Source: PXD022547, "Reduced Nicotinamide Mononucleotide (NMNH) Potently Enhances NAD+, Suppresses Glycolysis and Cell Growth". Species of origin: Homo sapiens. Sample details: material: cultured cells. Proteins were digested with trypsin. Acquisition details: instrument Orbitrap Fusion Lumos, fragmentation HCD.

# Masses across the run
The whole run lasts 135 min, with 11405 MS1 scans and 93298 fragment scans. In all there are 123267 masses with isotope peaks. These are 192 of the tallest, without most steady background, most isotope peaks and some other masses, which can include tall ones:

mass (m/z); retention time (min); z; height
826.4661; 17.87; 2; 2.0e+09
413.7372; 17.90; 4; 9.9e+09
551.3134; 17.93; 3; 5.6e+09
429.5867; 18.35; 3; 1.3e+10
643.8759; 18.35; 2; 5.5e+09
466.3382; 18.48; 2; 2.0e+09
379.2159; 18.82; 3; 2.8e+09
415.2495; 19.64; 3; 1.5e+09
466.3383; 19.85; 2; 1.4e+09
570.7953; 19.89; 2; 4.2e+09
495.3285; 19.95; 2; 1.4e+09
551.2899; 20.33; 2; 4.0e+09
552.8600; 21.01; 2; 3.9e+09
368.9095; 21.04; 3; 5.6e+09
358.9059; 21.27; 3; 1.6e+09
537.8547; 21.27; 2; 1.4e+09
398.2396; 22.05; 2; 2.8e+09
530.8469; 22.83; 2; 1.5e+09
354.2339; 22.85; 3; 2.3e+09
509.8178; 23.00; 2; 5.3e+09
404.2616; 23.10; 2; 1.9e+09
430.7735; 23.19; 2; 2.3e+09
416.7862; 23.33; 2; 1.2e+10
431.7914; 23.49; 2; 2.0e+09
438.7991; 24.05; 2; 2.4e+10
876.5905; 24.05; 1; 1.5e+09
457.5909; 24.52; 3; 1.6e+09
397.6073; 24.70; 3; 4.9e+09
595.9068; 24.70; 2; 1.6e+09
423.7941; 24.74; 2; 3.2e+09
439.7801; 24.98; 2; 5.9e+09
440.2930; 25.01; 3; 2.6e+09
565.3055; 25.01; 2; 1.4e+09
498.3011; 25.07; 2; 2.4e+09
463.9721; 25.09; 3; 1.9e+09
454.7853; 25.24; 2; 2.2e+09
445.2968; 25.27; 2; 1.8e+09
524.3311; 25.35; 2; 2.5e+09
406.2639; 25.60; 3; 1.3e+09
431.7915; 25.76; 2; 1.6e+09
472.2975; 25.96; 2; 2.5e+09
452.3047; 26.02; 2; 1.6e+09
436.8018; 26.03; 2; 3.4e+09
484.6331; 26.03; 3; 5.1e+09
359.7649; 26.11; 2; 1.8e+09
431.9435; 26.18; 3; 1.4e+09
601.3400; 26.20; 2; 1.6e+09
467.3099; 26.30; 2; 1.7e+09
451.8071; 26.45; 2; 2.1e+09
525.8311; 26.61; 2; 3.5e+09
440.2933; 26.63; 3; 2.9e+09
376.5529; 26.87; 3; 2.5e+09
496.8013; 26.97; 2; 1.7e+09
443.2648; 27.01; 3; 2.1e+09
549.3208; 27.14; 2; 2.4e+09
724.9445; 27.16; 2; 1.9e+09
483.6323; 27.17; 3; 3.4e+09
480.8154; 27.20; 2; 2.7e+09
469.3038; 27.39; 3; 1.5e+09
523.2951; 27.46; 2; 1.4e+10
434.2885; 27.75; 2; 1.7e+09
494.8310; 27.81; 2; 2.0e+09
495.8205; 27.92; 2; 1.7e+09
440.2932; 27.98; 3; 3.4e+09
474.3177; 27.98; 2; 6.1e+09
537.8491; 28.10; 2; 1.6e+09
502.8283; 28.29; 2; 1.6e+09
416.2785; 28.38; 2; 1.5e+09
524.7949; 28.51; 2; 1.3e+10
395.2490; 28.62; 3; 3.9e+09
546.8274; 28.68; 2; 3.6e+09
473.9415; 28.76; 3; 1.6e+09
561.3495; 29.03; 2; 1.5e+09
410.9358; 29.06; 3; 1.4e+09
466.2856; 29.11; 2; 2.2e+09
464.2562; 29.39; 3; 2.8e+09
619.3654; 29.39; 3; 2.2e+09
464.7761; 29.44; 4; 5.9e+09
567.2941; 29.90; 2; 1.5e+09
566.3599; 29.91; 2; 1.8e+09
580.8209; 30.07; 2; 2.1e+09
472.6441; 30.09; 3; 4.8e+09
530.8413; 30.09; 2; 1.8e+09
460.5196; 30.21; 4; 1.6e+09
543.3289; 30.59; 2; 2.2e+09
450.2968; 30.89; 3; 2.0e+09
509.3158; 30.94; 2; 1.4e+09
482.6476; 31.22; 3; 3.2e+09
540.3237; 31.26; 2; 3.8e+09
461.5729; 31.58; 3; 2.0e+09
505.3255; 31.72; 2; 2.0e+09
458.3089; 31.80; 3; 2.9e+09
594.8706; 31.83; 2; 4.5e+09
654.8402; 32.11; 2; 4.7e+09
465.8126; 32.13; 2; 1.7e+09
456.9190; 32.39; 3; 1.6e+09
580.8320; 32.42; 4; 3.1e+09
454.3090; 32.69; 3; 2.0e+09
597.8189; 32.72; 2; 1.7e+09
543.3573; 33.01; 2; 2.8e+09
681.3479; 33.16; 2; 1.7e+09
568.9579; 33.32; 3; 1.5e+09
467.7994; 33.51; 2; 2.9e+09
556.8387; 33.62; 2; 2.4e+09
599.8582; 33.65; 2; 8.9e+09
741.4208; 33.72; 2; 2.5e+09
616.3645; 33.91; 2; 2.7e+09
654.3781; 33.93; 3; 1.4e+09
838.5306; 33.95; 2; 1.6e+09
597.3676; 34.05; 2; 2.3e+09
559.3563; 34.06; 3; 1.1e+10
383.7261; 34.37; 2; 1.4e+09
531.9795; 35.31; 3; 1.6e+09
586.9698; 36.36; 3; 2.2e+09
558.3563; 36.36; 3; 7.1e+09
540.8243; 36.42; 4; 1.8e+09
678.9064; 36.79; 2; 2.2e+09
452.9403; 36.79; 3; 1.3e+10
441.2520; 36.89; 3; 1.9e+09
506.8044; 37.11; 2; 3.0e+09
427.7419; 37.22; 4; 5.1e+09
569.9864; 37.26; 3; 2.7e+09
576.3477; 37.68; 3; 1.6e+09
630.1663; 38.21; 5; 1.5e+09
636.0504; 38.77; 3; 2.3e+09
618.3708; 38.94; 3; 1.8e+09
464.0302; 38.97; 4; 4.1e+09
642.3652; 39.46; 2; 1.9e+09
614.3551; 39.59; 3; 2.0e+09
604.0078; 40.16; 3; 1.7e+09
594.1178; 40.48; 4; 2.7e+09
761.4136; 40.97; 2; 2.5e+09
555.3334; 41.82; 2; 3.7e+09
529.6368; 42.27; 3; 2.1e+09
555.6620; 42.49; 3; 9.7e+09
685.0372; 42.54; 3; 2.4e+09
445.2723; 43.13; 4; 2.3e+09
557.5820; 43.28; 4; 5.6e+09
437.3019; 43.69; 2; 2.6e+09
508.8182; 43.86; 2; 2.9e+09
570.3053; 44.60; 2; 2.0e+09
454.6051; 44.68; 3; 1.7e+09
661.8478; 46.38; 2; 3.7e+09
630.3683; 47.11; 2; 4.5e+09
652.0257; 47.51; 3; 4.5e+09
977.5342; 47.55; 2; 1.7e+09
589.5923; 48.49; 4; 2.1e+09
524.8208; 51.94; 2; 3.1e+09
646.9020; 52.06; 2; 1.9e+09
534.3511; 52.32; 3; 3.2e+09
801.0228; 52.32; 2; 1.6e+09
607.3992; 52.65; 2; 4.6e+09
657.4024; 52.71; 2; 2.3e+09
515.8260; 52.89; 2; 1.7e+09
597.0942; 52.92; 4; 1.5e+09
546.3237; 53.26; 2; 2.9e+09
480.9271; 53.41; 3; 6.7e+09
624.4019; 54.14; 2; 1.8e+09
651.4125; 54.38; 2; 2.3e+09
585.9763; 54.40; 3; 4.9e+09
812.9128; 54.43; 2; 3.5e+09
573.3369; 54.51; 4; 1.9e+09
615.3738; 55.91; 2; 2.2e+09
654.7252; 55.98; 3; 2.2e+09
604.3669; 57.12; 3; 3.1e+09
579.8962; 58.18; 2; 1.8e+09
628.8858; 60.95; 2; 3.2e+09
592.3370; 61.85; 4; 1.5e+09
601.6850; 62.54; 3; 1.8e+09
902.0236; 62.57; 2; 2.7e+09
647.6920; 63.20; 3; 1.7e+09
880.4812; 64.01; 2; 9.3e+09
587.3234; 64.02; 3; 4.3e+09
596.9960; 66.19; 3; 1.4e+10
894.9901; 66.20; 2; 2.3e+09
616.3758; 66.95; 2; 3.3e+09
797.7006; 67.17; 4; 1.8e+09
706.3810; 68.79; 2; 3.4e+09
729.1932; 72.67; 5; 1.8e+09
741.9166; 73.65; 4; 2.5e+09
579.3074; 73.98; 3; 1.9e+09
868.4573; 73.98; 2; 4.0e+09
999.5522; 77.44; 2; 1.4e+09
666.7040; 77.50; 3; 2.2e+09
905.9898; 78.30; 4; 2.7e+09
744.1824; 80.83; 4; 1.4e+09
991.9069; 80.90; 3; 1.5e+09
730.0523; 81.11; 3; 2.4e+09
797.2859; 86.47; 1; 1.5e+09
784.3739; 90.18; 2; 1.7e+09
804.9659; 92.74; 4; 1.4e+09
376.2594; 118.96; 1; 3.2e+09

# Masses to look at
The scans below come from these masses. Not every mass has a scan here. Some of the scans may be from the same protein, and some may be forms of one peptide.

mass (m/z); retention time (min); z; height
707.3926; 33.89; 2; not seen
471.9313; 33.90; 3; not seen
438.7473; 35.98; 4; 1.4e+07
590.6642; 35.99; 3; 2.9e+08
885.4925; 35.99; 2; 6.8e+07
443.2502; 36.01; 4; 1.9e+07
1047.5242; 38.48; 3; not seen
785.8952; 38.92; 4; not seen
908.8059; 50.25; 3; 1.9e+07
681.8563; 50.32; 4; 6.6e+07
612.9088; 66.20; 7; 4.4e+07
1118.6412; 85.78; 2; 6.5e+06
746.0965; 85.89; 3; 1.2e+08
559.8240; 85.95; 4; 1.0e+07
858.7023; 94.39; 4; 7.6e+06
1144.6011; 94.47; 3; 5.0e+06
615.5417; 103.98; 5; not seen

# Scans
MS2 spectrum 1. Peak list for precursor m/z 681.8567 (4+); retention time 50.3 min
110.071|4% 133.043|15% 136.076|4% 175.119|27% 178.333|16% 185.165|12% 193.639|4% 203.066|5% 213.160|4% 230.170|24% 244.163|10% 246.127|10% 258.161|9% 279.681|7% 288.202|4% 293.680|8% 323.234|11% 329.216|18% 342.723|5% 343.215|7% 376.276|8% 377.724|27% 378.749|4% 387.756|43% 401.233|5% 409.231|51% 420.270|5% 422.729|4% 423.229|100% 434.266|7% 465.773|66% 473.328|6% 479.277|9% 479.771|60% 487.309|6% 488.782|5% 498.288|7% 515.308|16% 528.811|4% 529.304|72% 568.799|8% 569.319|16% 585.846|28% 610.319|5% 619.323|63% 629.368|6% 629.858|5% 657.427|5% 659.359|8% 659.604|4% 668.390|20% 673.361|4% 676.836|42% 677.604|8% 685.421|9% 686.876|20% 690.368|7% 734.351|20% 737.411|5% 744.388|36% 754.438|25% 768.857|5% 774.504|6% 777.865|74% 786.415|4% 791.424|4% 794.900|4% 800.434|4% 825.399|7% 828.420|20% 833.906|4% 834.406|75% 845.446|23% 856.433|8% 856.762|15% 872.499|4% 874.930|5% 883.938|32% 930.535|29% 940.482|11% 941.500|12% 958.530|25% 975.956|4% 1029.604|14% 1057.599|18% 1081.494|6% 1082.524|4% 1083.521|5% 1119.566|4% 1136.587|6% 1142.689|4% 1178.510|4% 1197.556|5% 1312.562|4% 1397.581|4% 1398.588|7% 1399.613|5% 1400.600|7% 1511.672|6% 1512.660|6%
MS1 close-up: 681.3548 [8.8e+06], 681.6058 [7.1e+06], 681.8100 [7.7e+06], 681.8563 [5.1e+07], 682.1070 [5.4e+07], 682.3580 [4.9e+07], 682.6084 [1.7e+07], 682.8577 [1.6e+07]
Call: (tmt)-REAVC(cam)IVLSDDTC(cam)SDEK(tmt)IR (prob. 0.99)
Protein: Transitional endoplasmic reticulum ATPase (VCP, P55072)
Fragment assignments: 133.043: imm(C(cam)); 175.119: y1; 185.165: int. IV-CO; 193.639: b1^2; 203.066: int. SD; 213.160: int. IV; 230.170: tag ion; 258.161: b2^2; 288.202: y2; 293.680: b3^2; 323.234: y3^2; 343.215: b4^2; 378.749: y4-H2O^2; 387.756: y4^2; 423.229: b5^2; 479.771: b6^2; 487.309: int. EK(tmt); 488.782: y6^2; 498.288: b2-NH3; 515.308: b2; 529.304: b7^2; 568.799: y7^2; 569.319: b3-NH3; 585.846: b8^2; 610.319: y8-H2O^2; 619.323: y8^2; 629.368: b9^2; 657.427: a4; 668.390: b4-NH3; 676.836: y9^2; 677.604: parent-NH3^4; 685.421: b4; 686.876: b10^2; 734.351: y10^2; 744.388: b11^2; 768.857: y11-H2O^2; 774.504: y4; 777.865: y11^2; 794.900: b12^2; 825.399: y12-H2O^2; 828.420: b5-NH3; 834.406: y12^2; 845.446: b5; 872.499: y5-NH3; 874.930: b13^2; 883.938: y13^2; 930.535: a6; 940.482: y14^2; 941.500: b6-NH3; 958.530: b6; 975.956: b15^2; 1029.604: a7; 1057.599: b7; 1119.566: y7-NH3; 1136.587: y7

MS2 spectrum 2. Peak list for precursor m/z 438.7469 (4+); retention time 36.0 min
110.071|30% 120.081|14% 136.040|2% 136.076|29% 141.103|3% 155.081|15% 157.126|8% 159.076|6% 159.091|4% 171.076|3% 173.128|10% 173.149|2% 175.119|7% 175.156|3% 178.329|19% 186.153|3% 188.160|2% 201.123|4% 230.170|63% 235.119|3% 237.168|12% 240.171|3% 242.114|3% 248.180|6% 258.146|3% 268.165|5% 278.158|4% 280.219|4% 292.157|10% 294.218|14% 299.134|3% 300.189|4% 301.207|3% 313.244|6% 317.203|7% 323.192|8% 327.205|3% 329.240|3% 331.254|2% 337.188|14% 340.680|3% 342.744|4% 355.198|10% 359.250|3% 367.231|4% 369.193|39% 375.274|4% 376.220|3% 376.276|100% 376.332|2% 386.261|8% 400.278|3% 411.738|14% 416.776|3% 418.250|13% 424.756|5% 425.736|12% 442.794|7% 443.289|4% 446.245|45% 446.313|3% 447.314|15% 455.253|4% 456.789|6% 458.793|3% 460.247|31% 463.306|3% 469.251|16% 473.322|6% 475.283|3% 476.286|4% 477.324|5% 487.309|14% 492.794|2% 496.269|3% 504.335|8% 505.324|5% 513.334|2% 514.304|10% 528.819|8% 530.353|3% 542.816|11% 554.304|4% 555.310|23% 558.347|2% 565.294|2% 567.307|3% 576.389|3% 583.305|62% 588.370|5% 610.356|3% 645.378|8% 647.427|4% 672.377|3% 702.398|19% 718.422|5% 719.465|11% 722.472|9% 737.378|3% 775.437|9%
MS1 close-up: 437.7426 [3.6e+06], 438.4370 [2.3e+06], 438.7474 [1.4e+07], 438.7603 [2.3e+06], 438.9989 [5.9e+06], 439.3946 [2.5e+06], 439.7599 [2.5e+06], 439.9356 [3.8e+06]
Call: (tmt)-SEHPGLSIGDT(-h2o)AK(tmt) (prob. 0.45) / (tmt)-SEHPGLSIGD(-h2o)TAK(tmt) (prob. 0.45)
The doubt is over which residue is modified.
Protein: High mobility group protein B2 (HMGB2, P26583)
Fragment assignments under the best match: 110.071: imm(H); 155.081: int. PG; 173.128: int. LS-CO; 201.123: int. LS; 230.170: tag ion; 235.119: int. HP; 258.146: int. GLS; 268.165: int. PGL; 292.157: b3^2; 317.203: b1; 323.192: y4^2; 340.680: b4^2; 355.198: int. PGLS; 359.250: y1-NH3; 369.193: b5^2; 376.276: y1; 418.250: a2; 425.736: b6^2; 446.245: b2; 447.314: y2; 460.247: b7-H2O^2; 469.251: b7^2; 530.353: y3; 554.304: b9^2; 555.310: a3; 565.294: b3-H2O; 583.305: b3; 645.378: y4; 702.398: y5; 737.378: b5

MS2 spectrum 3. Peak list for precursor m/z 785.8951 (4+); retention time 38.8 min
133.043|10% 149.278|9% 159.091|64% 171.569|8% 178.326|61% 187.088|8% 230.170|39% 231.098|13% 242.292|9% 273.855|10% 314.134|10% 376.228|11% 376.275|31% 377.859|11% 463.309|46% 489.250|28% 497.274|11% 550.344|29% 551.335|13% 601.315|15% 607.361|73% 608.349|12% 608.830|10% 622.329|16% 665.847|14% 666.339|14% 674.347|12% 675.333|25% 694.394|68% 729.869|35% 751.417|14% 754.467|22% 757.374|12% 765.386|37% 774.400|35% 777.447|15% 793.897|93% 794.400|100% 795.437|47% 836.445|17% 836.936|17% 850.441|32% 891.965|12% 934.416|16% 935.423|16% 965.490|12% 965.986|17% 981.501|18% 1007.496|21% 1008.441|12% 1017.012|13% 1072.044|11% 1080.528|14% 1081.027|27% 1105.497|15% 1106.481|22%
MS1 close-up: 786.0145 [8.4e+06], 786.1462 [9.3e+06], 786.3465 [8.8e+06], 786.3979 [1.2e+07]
Call: (tmt)-RVEHNQSYSQAGITETEWTSGSSK(tmt) (prob. 0.99)
Protein: Lamina-associated polypeptide 2, isoforms beta/gamma (TMPO, P42167)
Fragment assignments: 159.091: imm(W); 230.170: tag ion; 231.098: int. TE; 376.228: b4^2; 376.275: y1; 463.309: y2; 497.274: b6^2; 550.344: y3; 607.361: y4; 622.329: b8^2; 665.847: b9^2; 694.394: y5; 729.869: b10^2; 765.386: b11^2; 793.897: b12^2; 794.400: b12^2 iso1; 795.437: y6; 850.441: b13^2; 891.965: b14-H2O^2; 965.490: b15^2; 965.986: b15^2 iso1; 1007.496: b16-NH3^2; 1080.528: b17^2; 1081.027: b17^2 iso1

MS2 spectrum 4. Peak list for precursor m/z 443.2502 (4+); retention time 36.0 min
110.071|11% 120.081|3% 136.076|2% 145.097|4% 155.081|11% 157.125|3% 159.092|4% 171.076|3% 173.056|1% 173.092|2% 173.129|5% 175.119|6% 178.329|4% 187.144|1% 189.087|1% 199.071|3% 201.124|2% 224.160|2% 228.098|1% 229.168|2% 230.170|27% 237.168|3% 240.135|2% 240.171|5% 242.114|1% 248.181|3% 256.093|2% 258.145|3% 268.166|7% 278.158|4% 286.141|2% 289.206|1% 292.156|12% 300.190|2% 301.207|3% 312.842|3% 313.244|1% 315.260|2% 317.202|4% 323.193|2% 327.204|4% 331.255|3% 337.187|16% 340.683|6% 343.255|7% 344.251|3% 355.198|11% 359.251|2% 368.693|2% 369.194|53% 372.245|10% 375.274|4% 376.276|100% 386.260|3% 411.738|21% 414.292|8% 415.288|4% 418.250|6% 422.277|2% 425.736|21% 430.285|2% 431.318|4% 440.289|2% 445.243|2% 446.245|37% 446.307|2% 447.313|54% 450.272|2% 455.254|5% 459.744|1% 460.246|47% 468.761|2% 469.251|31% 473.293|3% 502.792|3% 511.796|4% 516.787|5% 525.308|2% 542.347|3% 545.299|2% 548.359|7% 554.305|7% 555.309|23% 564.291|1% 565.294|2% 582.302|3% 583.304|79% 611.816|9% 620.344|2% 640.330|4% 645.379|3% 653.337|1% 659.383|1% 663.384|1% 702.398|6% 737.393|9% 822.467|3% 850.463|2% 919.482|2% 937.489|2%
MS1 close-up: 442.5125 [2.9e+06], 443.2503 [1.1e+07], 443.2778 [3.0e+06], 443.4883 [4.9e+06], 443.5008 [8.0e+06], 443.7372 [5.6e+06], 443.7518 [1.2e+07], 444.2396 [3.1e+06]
Call: (tmt)-SEHPGLSIGDTAK(tmt) (prob. 0.99)
Protein: High mobility group protein B2 (HMGB2, P26583)
Fragment assignments: 110.071: imm(H); 145.097: int. TA-CO; 155.081: int. PG; 173.056: int. GD; 173.092: int. TA; 173.129: int. LS-CO; 201.124: int. LS; 224.160: y2^2; 230.170: tag ion; 240.135: int. GLS-H2O; 258.145: int. GLS; 268.166: int. PGL; 286.141: int. IGD; 289.206: a1; 292.156: b3^2; 317.202: b1; 323.193: y4-H2O^2; 340.683: b4^2; 355.198: int. PGLS; 359.251: y1-NH3; 369.194: b5^2; 376.276: y1; 418.250: a2; 425.736: b6^2; 430.285: y2-NH3; 446.245: b2; 447.313: y2; 460.246: b7-H2O^2; 469.251: b7^2; 516.787: b8-H2O^2; 545.299: b9-H2O^2; 548.359: y3; 554.305: b9^2; 555.309: a3; 565.294: b3-H2O; 583.304: b3; 611.816: b10^2; 645.379: y4-H2O; 653.337: b11-H2O^2; 663.384: y4; 702.398: y5-H2O; 822.467: a6; 850.463: b6; 919.482: b7-H2O; 937.489: b7

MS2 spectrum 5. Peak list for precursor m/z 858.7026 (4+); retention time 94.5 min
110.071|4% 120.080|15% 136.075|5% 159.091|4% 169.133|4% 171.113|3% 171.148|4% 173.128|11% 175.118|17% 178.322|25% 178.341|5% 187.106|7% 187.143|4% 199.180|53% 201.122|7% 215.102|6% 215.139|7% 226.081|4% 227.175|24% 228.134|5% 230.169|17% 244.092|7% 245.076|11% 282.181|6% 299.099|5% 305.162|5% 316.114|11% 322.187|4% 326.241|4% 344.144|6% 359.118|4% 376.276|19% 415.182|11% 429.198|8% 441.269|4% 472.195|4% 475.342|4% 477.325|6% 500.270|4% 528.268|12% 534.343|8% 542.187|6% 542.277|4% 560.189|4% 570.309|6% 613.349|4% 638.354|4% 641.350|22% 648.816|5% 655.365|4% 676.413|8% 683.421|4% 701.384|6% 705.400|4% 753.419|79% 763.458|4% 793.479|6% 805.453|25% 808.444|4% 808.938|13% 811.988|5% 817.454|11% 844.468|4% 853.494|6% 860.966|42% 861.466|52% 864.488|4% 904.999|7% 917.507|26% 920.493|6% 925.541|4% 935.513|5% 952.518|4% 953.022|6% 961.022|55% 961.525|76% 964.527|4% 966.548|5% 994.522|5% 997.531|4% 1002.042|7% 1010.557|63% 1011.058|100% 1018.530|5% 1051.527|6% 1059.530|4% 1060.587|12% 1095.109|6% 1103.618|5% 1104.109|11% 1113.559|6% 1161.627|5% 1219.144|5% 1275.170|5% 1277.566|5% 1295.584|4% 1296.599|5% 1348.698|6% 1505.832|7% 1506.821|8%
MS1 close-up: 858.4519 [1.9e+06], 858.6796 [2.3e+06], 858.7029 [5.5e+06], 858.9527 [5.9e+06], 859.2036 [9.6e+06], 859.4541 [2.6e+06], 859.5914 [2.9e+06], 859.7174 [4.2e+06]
Call: LIVDEAINEDNSVVSLSQPK(tmt)MDELQLFR (prob. 0.99)
Protein: Transitional endoplasmic reticulum ATPase (VCP, P55072)
Fragment assignments: 120.080: imm(F); 173.128: int. SL-CO; 175.118: y1; 187.106: int. SV; 199.180: a2; 201.122: int. SL; 215.102: int. VD; 226.081: int. NE-H2O; 227.175: b2; 228.134: int. IN; 230.169: tag ion; 244.092: int. NE; 245.076: int. DE; 305.162: y2-NH3; 316.114: int. DEA; 322.187: y2; 326.241: b3; 344.144: int. VDE; 359.118: int. NED; 415.182: int. VDEA; 429.198: int. DEAI; 441.269: b4; 570.309: b5; 641.350: b6; 676.413: y5; 701.384: int. PK(tmt)MD; 753.419: y10^2; 805.453: y6; 808.444: y11-H2O^2; 808.938: y11-NH3^2; 817.454: y11^2; 860.966: y12^2; 861.466: y12^2 iso1; 917.507: y13^2; 920.493: y7; 952.518: y14-NH3^2; 953.022: y14-NH3^2 iso1; 961.022: y14^2; 961.525: y14^2 iso1; 1002.042: y15-NH3^2; 1010.557: y15^2; 1011.058: y15^2 iso1; 1051.527: y8; 1103.618: y17^2; 1296.599: b12-NH3; 1505.832: y10

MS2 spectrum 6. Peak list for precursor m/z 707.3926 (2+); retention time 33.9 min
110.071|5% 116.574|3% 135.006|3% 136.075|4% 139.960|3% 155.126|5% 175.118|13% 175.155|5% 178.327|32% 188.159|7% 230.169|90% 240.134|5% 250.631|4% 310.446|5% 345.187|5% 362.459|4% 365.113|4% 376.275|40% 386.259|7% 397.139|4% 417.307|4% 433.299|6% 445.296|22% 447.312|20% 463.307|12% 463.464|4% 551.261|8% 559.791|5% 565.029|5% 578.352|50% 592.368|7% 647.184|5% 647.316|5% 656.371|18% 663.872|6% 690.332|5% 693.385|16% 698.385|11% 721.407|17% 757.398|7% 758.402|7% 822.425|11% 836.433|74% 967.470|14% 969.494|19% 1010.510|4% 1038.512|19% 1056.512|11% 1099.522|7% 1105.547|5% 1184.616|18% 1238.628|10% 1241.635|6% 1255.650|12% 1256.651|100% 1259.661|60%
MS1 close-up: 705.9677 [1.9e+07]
Call: SK(tmt)FEDMAK(tmt) (prob. 0.99)
Protein: High mobility group protein B2 (HMGB2, P26583)
Fragment assignments: 230.169: tag ion; 376.275: y1; 417.307: a2; 445.296: b2; 447.312: y2; 578.352: y3; 592.368: b3; 663.872: y7^2; 693.385: y4; 698.385: parent-H2O^2; 721.407: b4; 822.425: y5; 836.433: b5; 967.470: b6; 969.494: y6; 1010.510: a7; 1038.512: b7

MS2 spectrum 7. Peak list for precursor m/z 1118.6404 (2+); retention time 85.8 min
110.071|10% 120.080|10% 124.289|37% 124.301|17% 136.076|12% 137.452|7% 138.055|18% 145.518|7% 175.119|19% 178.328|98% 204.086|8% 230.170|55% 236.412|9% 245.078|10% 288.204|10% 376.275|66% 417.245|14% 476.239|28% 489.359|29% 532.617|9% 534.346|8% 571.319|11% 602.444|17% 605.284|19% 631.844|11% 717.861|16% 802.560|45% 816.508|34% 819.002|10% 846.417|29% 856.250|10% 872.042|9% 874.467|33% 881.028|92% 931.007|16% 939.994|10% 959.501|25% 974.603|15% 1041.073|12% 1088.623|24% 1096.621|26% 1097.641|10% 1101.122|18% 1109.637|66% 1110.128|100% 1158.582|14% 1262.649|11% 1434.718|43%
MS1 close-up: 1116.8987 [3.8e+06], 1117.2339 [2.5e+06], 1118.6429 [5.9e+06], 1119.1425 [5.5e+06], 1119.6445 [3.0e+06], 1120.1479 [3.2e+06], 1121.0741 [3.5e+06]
Call: (tmt)-MDELQLFRGDTVLLK(tmt) (prob. 0.99)
Protein: Transitional endoplasmic reticulum ATPase (VCP, P55072)
Fragment assignments: 120.080: imm(F); 230.170: tag ion; 245.078: int. DE; 376.275: y1; 476.239: b2; 489.359: y2; 602.444: y3; 605.284: b3; 631.844: b8^2; 717.861: b10^2; 802.560: y5; 816.508: y12^2; 846.417: b5; 874.467: b13^2; 881.028: y13^2; 931.007: b14^2; 959.501: b6; 974.603: y7; 1109.637: parent-H2O^2; 1110.128: parent-NH3^2; 1434.718: b10

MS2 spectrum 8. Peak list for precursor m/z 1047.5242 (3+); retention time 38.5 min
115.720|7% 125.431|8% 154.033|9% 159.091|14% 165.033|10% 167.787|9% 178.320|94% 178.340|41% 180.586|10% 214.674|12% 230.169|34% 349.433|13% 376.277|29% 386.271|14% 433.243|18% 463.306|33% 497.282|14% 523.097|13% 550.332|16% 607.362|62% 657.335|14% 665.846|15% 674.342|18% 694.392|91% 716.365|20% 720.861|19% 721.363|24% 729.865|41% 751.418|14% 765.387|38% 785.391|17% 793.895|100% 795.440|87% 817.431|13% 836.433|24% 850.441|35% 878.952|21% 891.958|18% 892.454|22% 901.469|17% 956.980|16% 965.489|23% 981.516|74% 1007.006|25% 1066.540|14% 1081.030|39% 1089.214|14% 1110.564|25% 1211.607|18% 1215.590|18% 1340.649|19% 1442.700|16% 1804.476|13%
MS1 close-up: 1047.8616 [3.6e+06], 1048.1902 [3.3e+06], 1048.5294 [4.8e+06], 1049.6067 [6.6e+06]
The same neutral mass as scan 3, at another charge and at about the same time. The peaks in common include that scan's b13^2, b15^2, y1, y2, y3, y4, y5 and y6.
Call: (tmt)-RVEHNQSYSQAGITETEWTSGSSK(tmt) (prob. 0.99)
Protein: Lamina-associated polypeptide 2, isoforms beta/gamma (TMPO, P42167)
Fragment assignments: 159.091: imm(W); 230.169: tag ion; 376.277: y1; 386.271: b1; 433.243: b5^2; 463.306: y2; 497.282: b6^2; 550.332: y3; 607.362: y4; 657.335: b9-NH3^2; 665.846: b9^2; 694.392: y5; 720.861: b10-H2O^2; 721.363: y11^2; 729.865: b10^2; 765.387: b11^2; 785.391: b12-NH3^2; 793.895: b12^2; 795.440: y6; 850.441: b13^2; 891.958: b14-H2O^2; 892.454: b14-NH3^2; 956.980: b15-NH3^2; 965.489: b15^2; 981.516: y7; 1007.006: b16-H2O^2; 1110.564: y8; 1211.607: y9; 1215.590: b19-NH3^2; 1340.649: y10

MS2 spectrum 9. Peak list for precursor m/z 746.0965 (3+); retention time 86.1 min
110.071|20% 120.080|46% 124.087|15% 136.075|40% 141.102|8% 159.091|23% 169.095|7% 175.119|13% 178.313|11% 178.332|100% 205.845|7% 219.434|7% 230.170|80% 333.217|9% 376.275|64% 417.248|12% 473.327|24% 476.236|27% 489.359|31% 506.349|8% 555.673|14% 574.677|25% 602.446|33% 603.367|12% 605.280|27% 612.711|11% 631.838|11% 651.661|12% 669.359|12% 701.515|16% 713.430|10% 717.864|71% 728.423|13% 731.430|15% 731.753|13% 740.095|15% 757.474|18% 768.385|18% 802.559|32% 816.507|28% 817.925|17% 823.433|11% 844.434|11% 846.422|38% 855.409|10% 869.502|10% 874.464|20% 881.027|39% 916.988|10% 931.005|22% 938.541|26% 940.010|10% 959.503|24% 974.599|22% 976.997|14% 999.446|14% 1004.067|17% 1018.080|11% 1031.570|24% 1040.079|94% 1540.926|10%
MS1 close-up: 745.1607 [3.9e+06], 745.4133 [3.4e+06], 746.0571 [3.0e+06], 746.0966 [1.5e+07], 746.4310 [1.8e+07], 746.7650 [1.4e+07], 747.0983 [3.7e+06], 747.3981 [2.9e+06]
The same neutral mass as scan 7, at another charge and at about the same time. Shared peaks include that scan's b14^2, y1, y2, y3, y5, y7, y12^2 and y13^2.
Call: (tmt)-MDELQLFRGDTVLLK(tmt) (prob. 0.99)
Protein: Transitional endoplasmic reticulum ATPase (VCP, P55072)
Fragment assignments: 120.080: imm(F); 230.170: tag ion; 333.217: a1; 376.275: y1; 476.236: b2; 489.359: y2; 602.446: y3; 605.280: b3; 631.838: b8^2; 701.515: y4; 717.864: b10^2; 740.095: parent-H2O^3; 768.385: b11^2; 802.559: y5; 816.507: y12^2; 817.925: b12^2; 846.422: b5; 874.464: b13^2; 881.027: y13^2; 931.005: b14^2; 938.541: y14^2; 959.503: b6; 974.599: y7

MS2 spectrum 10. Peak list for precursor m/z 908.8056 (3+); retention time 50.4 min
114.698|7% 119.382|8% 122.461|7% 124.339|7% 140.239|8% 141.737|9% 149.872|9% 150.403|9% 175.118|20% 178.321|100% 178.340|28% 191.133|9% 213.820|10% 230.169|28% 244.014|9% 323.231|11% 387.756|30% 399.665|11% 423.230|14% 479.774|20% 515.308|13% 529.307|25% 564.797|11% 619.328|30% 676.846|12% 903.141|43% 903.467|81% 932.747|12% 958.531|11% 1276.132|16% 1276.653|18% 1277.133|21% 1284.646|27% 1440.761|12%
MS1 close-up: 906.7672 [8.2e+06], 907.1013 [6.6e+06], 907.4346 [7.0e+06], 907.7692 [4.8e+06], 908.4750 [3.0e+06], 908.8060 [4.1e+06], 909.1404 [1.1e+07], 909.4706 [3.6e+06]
The same neutral mass as scan 1, in a different charge state and at about the same time. Recurring here: that scan's b6, b6^2, b7^2, y1, y3^2, y4^2, y8^2 and y9^2.
Call: (tmt)-REAVC(cam)IVLSDDTC(cam)SDEK(tmt)IR (prob. 0.99)
Protein: Transitional endoplasmic reticulum ATPase (VCP, P55072)
Fragment assignments: 175.118: y1; 230.169: tag ion; 323.231: y3^2; 387.756: y4^2; 423.230: b5^2; 479.774: b6^2; 515.308: b2; 529.307: b7^2; 619.328: y8^2; 676.846: y9^2; 903.141: parent-NH3^3; 903.467: parent-NH3^3 iso1; 958.531: b6

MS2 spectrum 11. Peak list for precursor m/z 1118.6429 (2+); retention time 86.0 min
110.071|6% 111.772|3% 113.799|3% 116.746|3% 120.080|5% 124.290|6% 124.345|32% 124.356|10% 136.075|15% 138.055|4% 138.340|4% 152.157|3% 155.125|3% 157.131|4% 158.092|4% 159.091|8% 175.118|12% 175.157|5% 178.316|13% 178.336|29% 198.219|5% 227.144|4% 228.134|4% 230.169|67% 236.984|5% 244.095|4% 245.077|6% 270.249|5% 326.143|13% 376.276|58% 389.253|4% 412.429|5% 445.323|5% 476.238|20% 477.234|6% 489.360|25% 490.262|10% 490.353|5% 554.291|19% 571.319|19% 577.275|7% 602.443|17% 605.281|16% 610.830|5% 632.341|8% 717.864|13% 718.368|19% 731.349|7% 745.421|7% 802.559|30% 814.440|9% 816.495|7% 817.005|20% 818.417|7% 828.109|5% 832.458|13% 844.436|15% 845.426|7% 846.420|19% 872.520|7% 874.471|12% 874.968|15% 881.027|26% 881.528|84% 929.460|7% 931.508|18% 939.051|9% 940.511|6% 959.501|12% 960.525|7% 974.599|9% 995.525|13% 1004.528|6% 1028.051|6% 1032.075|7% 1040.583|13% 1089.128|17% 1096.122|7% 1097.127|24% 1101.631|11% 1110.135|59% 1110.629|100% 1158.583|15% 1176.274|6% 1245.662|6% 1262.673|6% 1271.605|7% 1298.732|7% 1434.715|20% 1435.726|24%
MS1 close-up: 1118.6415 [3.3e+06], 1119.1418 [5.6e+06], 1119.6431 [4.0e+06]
The same neutral mass as scan 9, in a different charge state and at about the same time. The peaks in common include that scan's b13^2, y1, y2, y3, y5, y7, y12^2 and y13^2.
Call: (tmt)-MDELQLFRGDTVLLK(tmt) (prob. 0.99)
Protein: Transitional endoplasmic reticulum ATPase (VCP, P55072)
Fragment assignments: 120.080: imm(F); 230.169: tag ion; 376.276: y1; 476.238: b2; 489.360: y2; 602.443: y3; 605.281: b3; 717.864: b10^2; 718.368: b4; 802.559: y5; 816.495: y12^2; 846.420: b5; 872.520: y13-NH3^2; 874.471: b13^2; 874.968: b13^2 iso1; 881.027: y13^2; 931.508: a6; 959.501: b6; 974.599: y7; 1110.135: parent-NH3^2; 1110.629: parent-NH3^2 iso1; 1245.662: b8-NH3; 1262.673: b8; 1434.715: b10; 1435.726: b10 iso1

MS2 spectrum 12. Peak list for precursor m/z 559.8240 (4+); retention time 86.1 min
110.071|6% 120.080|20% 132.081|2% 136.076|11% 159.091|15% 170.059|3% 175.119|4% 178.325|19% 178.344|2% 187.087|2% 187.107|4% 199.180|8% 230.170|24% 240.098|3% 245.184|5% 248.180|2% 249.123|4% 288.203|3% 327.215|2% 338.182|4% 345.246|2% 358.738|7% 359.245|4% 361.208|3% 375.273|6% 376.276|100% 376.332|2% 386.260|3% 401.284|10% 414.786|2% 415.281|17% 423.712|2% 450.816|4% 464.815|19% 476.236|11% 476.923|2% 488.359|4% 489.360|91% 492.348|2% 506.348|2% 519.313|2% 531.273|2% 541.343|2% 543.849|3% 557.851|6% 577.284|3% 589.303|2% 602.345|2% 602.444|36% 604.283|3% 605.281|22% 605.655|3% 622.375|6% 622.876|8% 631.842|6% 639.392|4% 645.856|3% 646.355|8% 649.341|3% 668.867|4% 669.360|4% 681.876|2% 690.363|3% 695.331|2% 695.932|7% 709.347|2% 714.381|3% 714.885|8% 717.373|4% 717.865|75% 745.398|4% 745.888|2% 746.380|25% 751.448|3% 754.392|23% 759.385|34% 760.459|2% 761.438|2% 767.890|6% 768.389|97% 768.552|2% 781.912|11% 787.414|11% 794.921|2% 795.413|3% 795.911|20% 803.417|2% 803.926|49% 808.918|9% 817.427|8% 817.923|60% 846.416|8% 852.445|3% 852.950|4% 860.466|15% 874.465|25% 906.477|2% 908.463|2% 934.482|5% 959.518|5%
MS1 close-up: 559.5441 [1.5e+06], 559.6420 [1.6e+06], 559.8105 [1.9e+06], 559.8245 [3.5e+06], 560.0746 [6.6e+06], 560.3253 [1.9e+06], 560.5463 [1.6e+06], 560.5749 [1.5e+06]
Same neutral mass as scan 7, at another charge and at about the same time. The peaks in common include scan 7's b3, b5, b8^2, b10^2, b13^2, y1, y2 and y3.
Call: (tmt)-MDELQLFRGDTVLLK(tmt) (prob. 0.99)
Protein: Transitional endoplasmic reticulum ATPase (VCP, P55072)
Fragment assignments: 120.080: imm(F); 230.170: tag ion; 245.184: y2^2; 359.245: y1-NH3; 361.208: b1; 376.276: y1; 476.236: b2; 489.360: y2; 577.284: a3; 602.444: y3; 605.281: b3; 631.842: b8^2; 639.392: y9^2; 695.932: y10^2; 709.347: b10-NH3^2; 717.865: b10^2; 751.448: y11-NH3^2; 759.385: b11-H2O^2; 768.389: b11^2; 808.918: b12-H2O^2; 817.923: b12^2; 846.416: b5; 874.465: b13^2

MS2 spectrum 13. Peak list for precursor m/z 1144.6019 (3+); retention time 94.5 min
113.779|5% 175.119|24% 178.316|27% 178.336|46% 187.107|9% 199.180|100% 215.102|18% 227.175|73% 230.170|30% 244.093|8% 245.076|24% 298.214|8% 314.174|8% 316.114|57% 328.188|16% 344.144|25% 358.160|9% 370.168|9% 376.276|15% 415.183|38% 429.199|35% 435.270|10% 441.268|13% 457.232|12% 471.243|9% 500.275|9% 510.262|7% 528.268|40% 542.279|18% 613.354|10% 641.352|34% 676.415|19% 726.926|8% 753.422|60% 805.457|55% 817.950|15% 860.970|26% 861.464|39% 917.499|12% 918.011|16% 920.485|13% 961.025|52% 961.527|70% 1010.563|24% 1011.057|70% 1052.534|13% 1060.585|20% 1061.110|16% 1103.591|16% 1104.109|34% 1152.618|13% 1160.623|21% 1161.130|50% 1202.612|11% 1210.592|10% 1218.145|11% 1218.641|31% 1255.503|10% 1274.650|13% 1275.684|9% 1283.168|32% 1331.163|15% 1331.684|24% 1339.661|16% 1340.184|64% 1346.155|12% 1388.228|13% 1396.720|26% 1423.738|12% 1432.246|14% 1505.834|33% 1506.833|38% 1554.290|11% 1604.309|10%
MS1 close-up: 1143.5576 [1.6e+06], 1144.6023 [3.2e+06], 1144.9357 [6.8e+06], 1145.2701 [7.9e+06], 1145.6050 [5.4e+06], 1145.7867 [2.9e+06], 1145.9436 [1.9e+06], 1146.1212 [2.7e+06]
Same neutral mass as scan 5, at another charge and at about the same time. The peaks in common include that scan's y6, y7, y10, y10^2, y12^2, y13^2, y14^2 and y15^2.
Call: LIVDEAINEDNSVVSLSQPK(tmt)MDELQLFR (prob. 0.99)
Protein: Transitional endoplasmic reticulum ATPase (VCP, P55072)
Fragment assignments: 175.119: y1; 199.180: a2; 227.175: b2; 230.170: tag ion; 316.114: int. DEA; 328.188: int. IVD; 344.144: int. VDE; 358.160: int. DEL; 415.183: int. VDEA; 429.199: int. DEAI; 435.270: y3; 441.268: b4; 457.232: int. IVDE; 613.354: a6; 641.352: b6; 676.415: y5; 753.422: y10^2; 805.457: y6; 860.970: y12^2; 861.464: y12^2 iso1; 917.499: y13^2; 920.485: y7; 961.025: y14^2; 961.527: y14^2 iso1; 1010.563: y15^2; 1160.623: y18^2; 1161.130: y18^2 iso1; 1218.145: y19^2; 1218.641: y19^2 iso1; 1331.163: y21-NH3^2; 1505.834: y10; 1506.833: y10 iso1

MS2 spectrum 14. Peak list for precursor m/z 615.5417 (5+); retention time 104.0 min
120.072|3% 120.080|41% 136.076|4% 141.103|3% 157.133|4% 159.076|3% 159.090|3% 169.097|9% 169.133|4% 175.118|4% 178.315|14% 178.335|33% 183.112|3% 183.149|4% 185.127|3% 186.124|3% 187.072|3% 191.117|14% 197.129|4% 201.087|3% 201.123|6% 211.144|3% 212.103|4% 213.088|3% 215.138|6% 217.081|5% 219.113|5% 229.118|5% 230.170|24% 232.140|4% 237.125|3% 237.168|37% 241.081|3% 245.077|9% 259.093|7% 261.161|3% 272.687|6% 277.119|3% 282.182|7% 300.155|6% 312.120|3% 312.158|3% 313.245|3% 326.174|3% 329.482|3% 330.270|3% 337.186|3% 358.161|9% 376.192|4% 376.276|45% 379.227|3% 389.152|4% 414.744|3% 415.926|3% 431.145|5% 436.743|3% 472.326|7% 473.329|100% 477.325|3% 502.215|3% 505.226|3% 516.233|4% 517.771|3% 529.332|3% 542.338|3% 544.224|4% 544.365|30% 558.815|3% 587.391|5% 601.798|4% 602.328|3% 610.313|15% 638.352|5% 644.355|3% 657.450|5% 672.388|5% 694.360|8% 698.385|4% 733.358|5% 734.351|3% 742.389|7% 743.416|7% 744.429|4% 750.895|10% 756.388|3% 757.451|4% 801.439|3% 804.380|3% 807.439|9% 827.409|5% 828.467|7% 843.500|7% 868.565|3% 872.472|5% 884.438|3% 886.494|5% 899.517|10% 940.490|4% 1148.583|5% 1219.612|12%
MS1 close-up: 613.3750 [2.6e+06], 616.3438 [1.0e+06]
Call: AFEEAEK(tmt)NAPAIIFIDELDAIAPK(tmt) (prob. 0.99)
Protein: Transitional endoplasmic reticulum ATPase (VCP, P55072)
Fragment assignments: 120.080: imm(F); 141.103: int. AP-CO; 157.133: int. AI-CO; 159.076: int. DA-CO; 169.097: int. AP; 185.127: int. AI; 187.072: int. DA; 191.117: a2; 201.087: int. EA; 201.123: int. ID-CO; 217.081: int. DE-CO; 219.113: b2; 229.118: int. ID; 230.170: tag ion; 237.168: y2^2; 241.081: int. EE-H2O; 245.077: int. DE; 259.093: int. EE; 261.161: int. IF; 272.687: y3^2; 277.119: int. FE; 282.182: int. PAI; 300.155: int. LDA; 358.161: int. IDE; 376.276: y1; 473.329: y2; 505.226: int. FIDE; 517.771: b7^2; 542.338: int. PAIIF; 544.365: y3; 601.798: b9-NH3^2; 610.313: b9^2; 657.450: y4; 672.388: int. AEK(tmt)N; 694.360: b11^2; 742.389: b12-NH3^2; 750.895: b12^2; 807.439: b13^2; 1148.583: b8; 1219.612: b9

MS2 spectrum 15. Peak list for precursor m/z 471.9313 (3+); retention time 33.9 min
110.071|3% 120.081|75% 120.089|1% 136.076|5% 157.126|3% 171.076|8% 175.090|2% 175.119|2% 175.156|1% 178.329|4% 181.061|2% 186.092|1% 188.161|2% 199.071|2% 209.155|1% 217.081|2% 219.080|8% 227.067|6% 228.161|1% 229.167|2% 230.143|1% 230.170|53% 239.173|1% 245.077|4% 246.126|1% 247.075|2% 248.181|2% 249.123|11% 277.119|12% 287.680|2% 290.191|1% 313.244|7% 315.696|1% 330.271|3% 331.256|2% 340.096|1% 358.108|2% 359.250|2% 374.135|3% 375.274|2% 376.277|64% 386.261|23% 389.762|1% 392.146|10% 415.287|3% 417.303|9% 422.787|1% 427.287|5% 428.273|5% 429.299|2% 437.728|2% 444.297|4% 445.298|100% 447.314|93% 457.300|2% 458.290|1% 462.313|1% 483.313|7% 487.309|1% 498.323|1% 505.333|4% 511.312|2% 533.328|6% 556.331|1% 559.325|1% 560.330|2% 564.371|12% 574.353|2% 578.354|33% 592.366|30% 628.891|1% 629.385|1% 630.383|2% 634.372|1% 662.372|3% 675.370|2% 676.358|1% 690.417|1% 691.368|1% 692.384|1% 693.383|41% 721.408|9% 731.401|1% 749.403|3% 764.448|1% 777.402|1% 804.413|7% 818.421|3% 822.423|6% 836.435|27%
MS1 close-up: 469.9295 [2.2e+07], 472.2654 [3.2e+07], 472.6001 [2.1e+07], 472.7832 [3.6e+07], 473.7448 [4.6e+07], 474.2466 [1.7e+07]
The same neutral mass as scan 6, in a different charge state and at about the same time. The peaks in common include scan 6's b3, b4, b5, y1, y2, y3, y4 and y5.
Call: SK(tmt)FEDMAK(tmt) (prob. 0.99)
Protein: High mobility group protein B2 (HMGB2, P26583)
Fragment assignments: 120.081: imm(F); 217.081: int. ED-CO; 219.080: int. DM-CO; 227.067: int. ED-H2O; 230.170: tag ion; 245.077: int. ED; 247.075: int. DM; 249.123: int. FE-CO; 277.119: int. FE; 287.680: b3-H2O^2; 359.250: y1-NH3; 374.135: int. FED-H2O; 376.277: y1; 392.146: int. FED; 417.303: a2; 427.287: b2-H2O; 428.273: b2-NH3; 429.299: y2-H2O; 445.298: b2; 447.314: y2; 505.333: int. K(tmt)F; 564.371: a3; 574.353: b3-H2O; 578.354: y3; 592.366: b3; 675.370: y4-H2O; 676.358: y4-NH3; 693.383: y4; 721.408: b4; 749.403: int. K(tmt)FED; 804.413: y5-H2O; 818.421: b5-H2O; 822.423: y5; 836.435: b5

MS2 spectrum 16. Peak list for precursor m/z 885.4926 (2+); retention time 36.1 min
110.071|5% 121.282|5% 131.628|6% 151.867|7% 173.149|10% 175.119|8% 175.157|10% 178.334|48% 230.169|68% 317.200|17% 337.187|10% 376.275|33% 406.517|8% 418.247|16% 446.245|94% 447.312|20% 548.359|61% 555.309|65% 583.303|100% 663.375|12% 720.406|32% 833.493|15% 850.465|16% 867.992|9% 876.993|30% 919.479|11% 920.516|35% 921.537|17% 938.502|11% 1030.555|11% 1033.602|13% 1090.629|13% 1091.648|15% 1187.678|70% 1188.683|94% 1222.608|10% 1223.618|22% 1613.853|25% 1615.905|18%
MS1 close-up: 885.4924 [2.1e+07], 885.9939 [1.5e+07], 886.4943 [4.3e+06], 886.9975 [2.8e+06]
The same neutral mass as scan 4, at another charge and at about the same time. Recurring here: scan 4's b1, b2, b3, b6, y1, y2, y3 and y4.
Call: (tmt)-SEHPGLSIGDTAK(tmt) (prob. 0.99)
Protein: High mobility group protein B2 (HMGB2, P26583)
Fragment assignments: 110.071: imm(H); 230.169: tag ion; 317.200: b1; 376.275: y1; 418.247: a2; 446.245: b2; 447.312: y2; 548.359: y3; 555.309: a3; 583.303: b3; 663.375: y4; 720.406: y5; 833.493: y6; 850.465: b6; 919.479: b7-H2O; 920.516: y7; 1033.602: y8; 1090.629: y9; 1187.678: y10; 1188.683: y10 iso1; 1222.608: b10

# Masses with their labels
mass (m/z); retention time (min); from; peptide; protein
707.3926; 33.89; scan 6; SK(tmt)FEDMAK(tmt); HMGB2
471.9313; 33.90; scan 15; SK(tmt)FEDMAK(tmt); HMGB2
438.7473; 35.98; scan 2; (tmt)-SEHPGLSIGDT(-h2o)AK(tmt) (site uncertain); HMGB2
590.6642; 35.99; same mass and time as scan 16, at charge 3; (tmt)-SEHPGLSIGDTAK(tmt); HMGB2
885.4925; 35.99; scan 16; (tmt)-SEHPGLSIGDTAK(tmt); HMGB2
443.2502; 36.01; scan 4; (tmt)-SEHPGLSIGDTAK(tmt); HMGB2
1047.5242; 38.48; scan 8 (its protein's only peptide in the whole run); (tmt)-RVEHNQSYSQAGITETEWTSGSSK(tmt); TMPO (rests on one peptide)
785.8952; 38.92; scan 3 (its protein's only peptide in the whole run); (tmt)-RVEHNQSYSQAGITETEWTSGSSK(tmt); TMPO (rests on one peptide)
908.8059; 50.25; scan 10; (tmt)-REAVC(cam)IVLSDDTC(cam)SDEK(tmt)IR; VCP
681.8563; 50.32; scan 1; (tmt)-REAVC(cam)IVLSDDTC(cam)SDEK(tmt)IR; VCP
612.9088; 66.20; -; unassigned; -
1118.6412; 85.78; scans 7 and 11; (tmt)-MDELQLFRGDTVLLK(tmt); VCP
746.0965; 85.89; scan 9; (tmt)-MDELQLFRGDTVLLK(tmt); VCP
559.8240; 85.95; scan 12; (tmt)-MDELQLFRGDTVLLK(tmt); VCP
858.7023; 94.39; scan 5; LIVDEAINEDNSVVSLSQPK(tmt)MDELQLFR; VCP
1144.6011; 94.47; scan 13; LIVDEAINEDNSVVSLSQPK(tmt)MDELQLFR; VCP
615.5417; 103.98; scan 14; AFEEAEK(tmt)NAPAIIFIDELDAIAPK(tmt); VCP

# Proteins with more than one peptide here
- Scans 1, 5, 7, 9, 10, 11, 12, 13 and 14: 4 peptides of Transitional endoplasmic reticulum ATPase (VCP, P55072). These scans cover residues 26-60, 65-83 and 289-312 of its 806 residues.
- Scans 2, 4, 6, 15 and 16: 2 peptides of High mobility group protein B2 (HMGB2, P26583). These scans cover residues 58-65 and 115-127 of its 209 residues.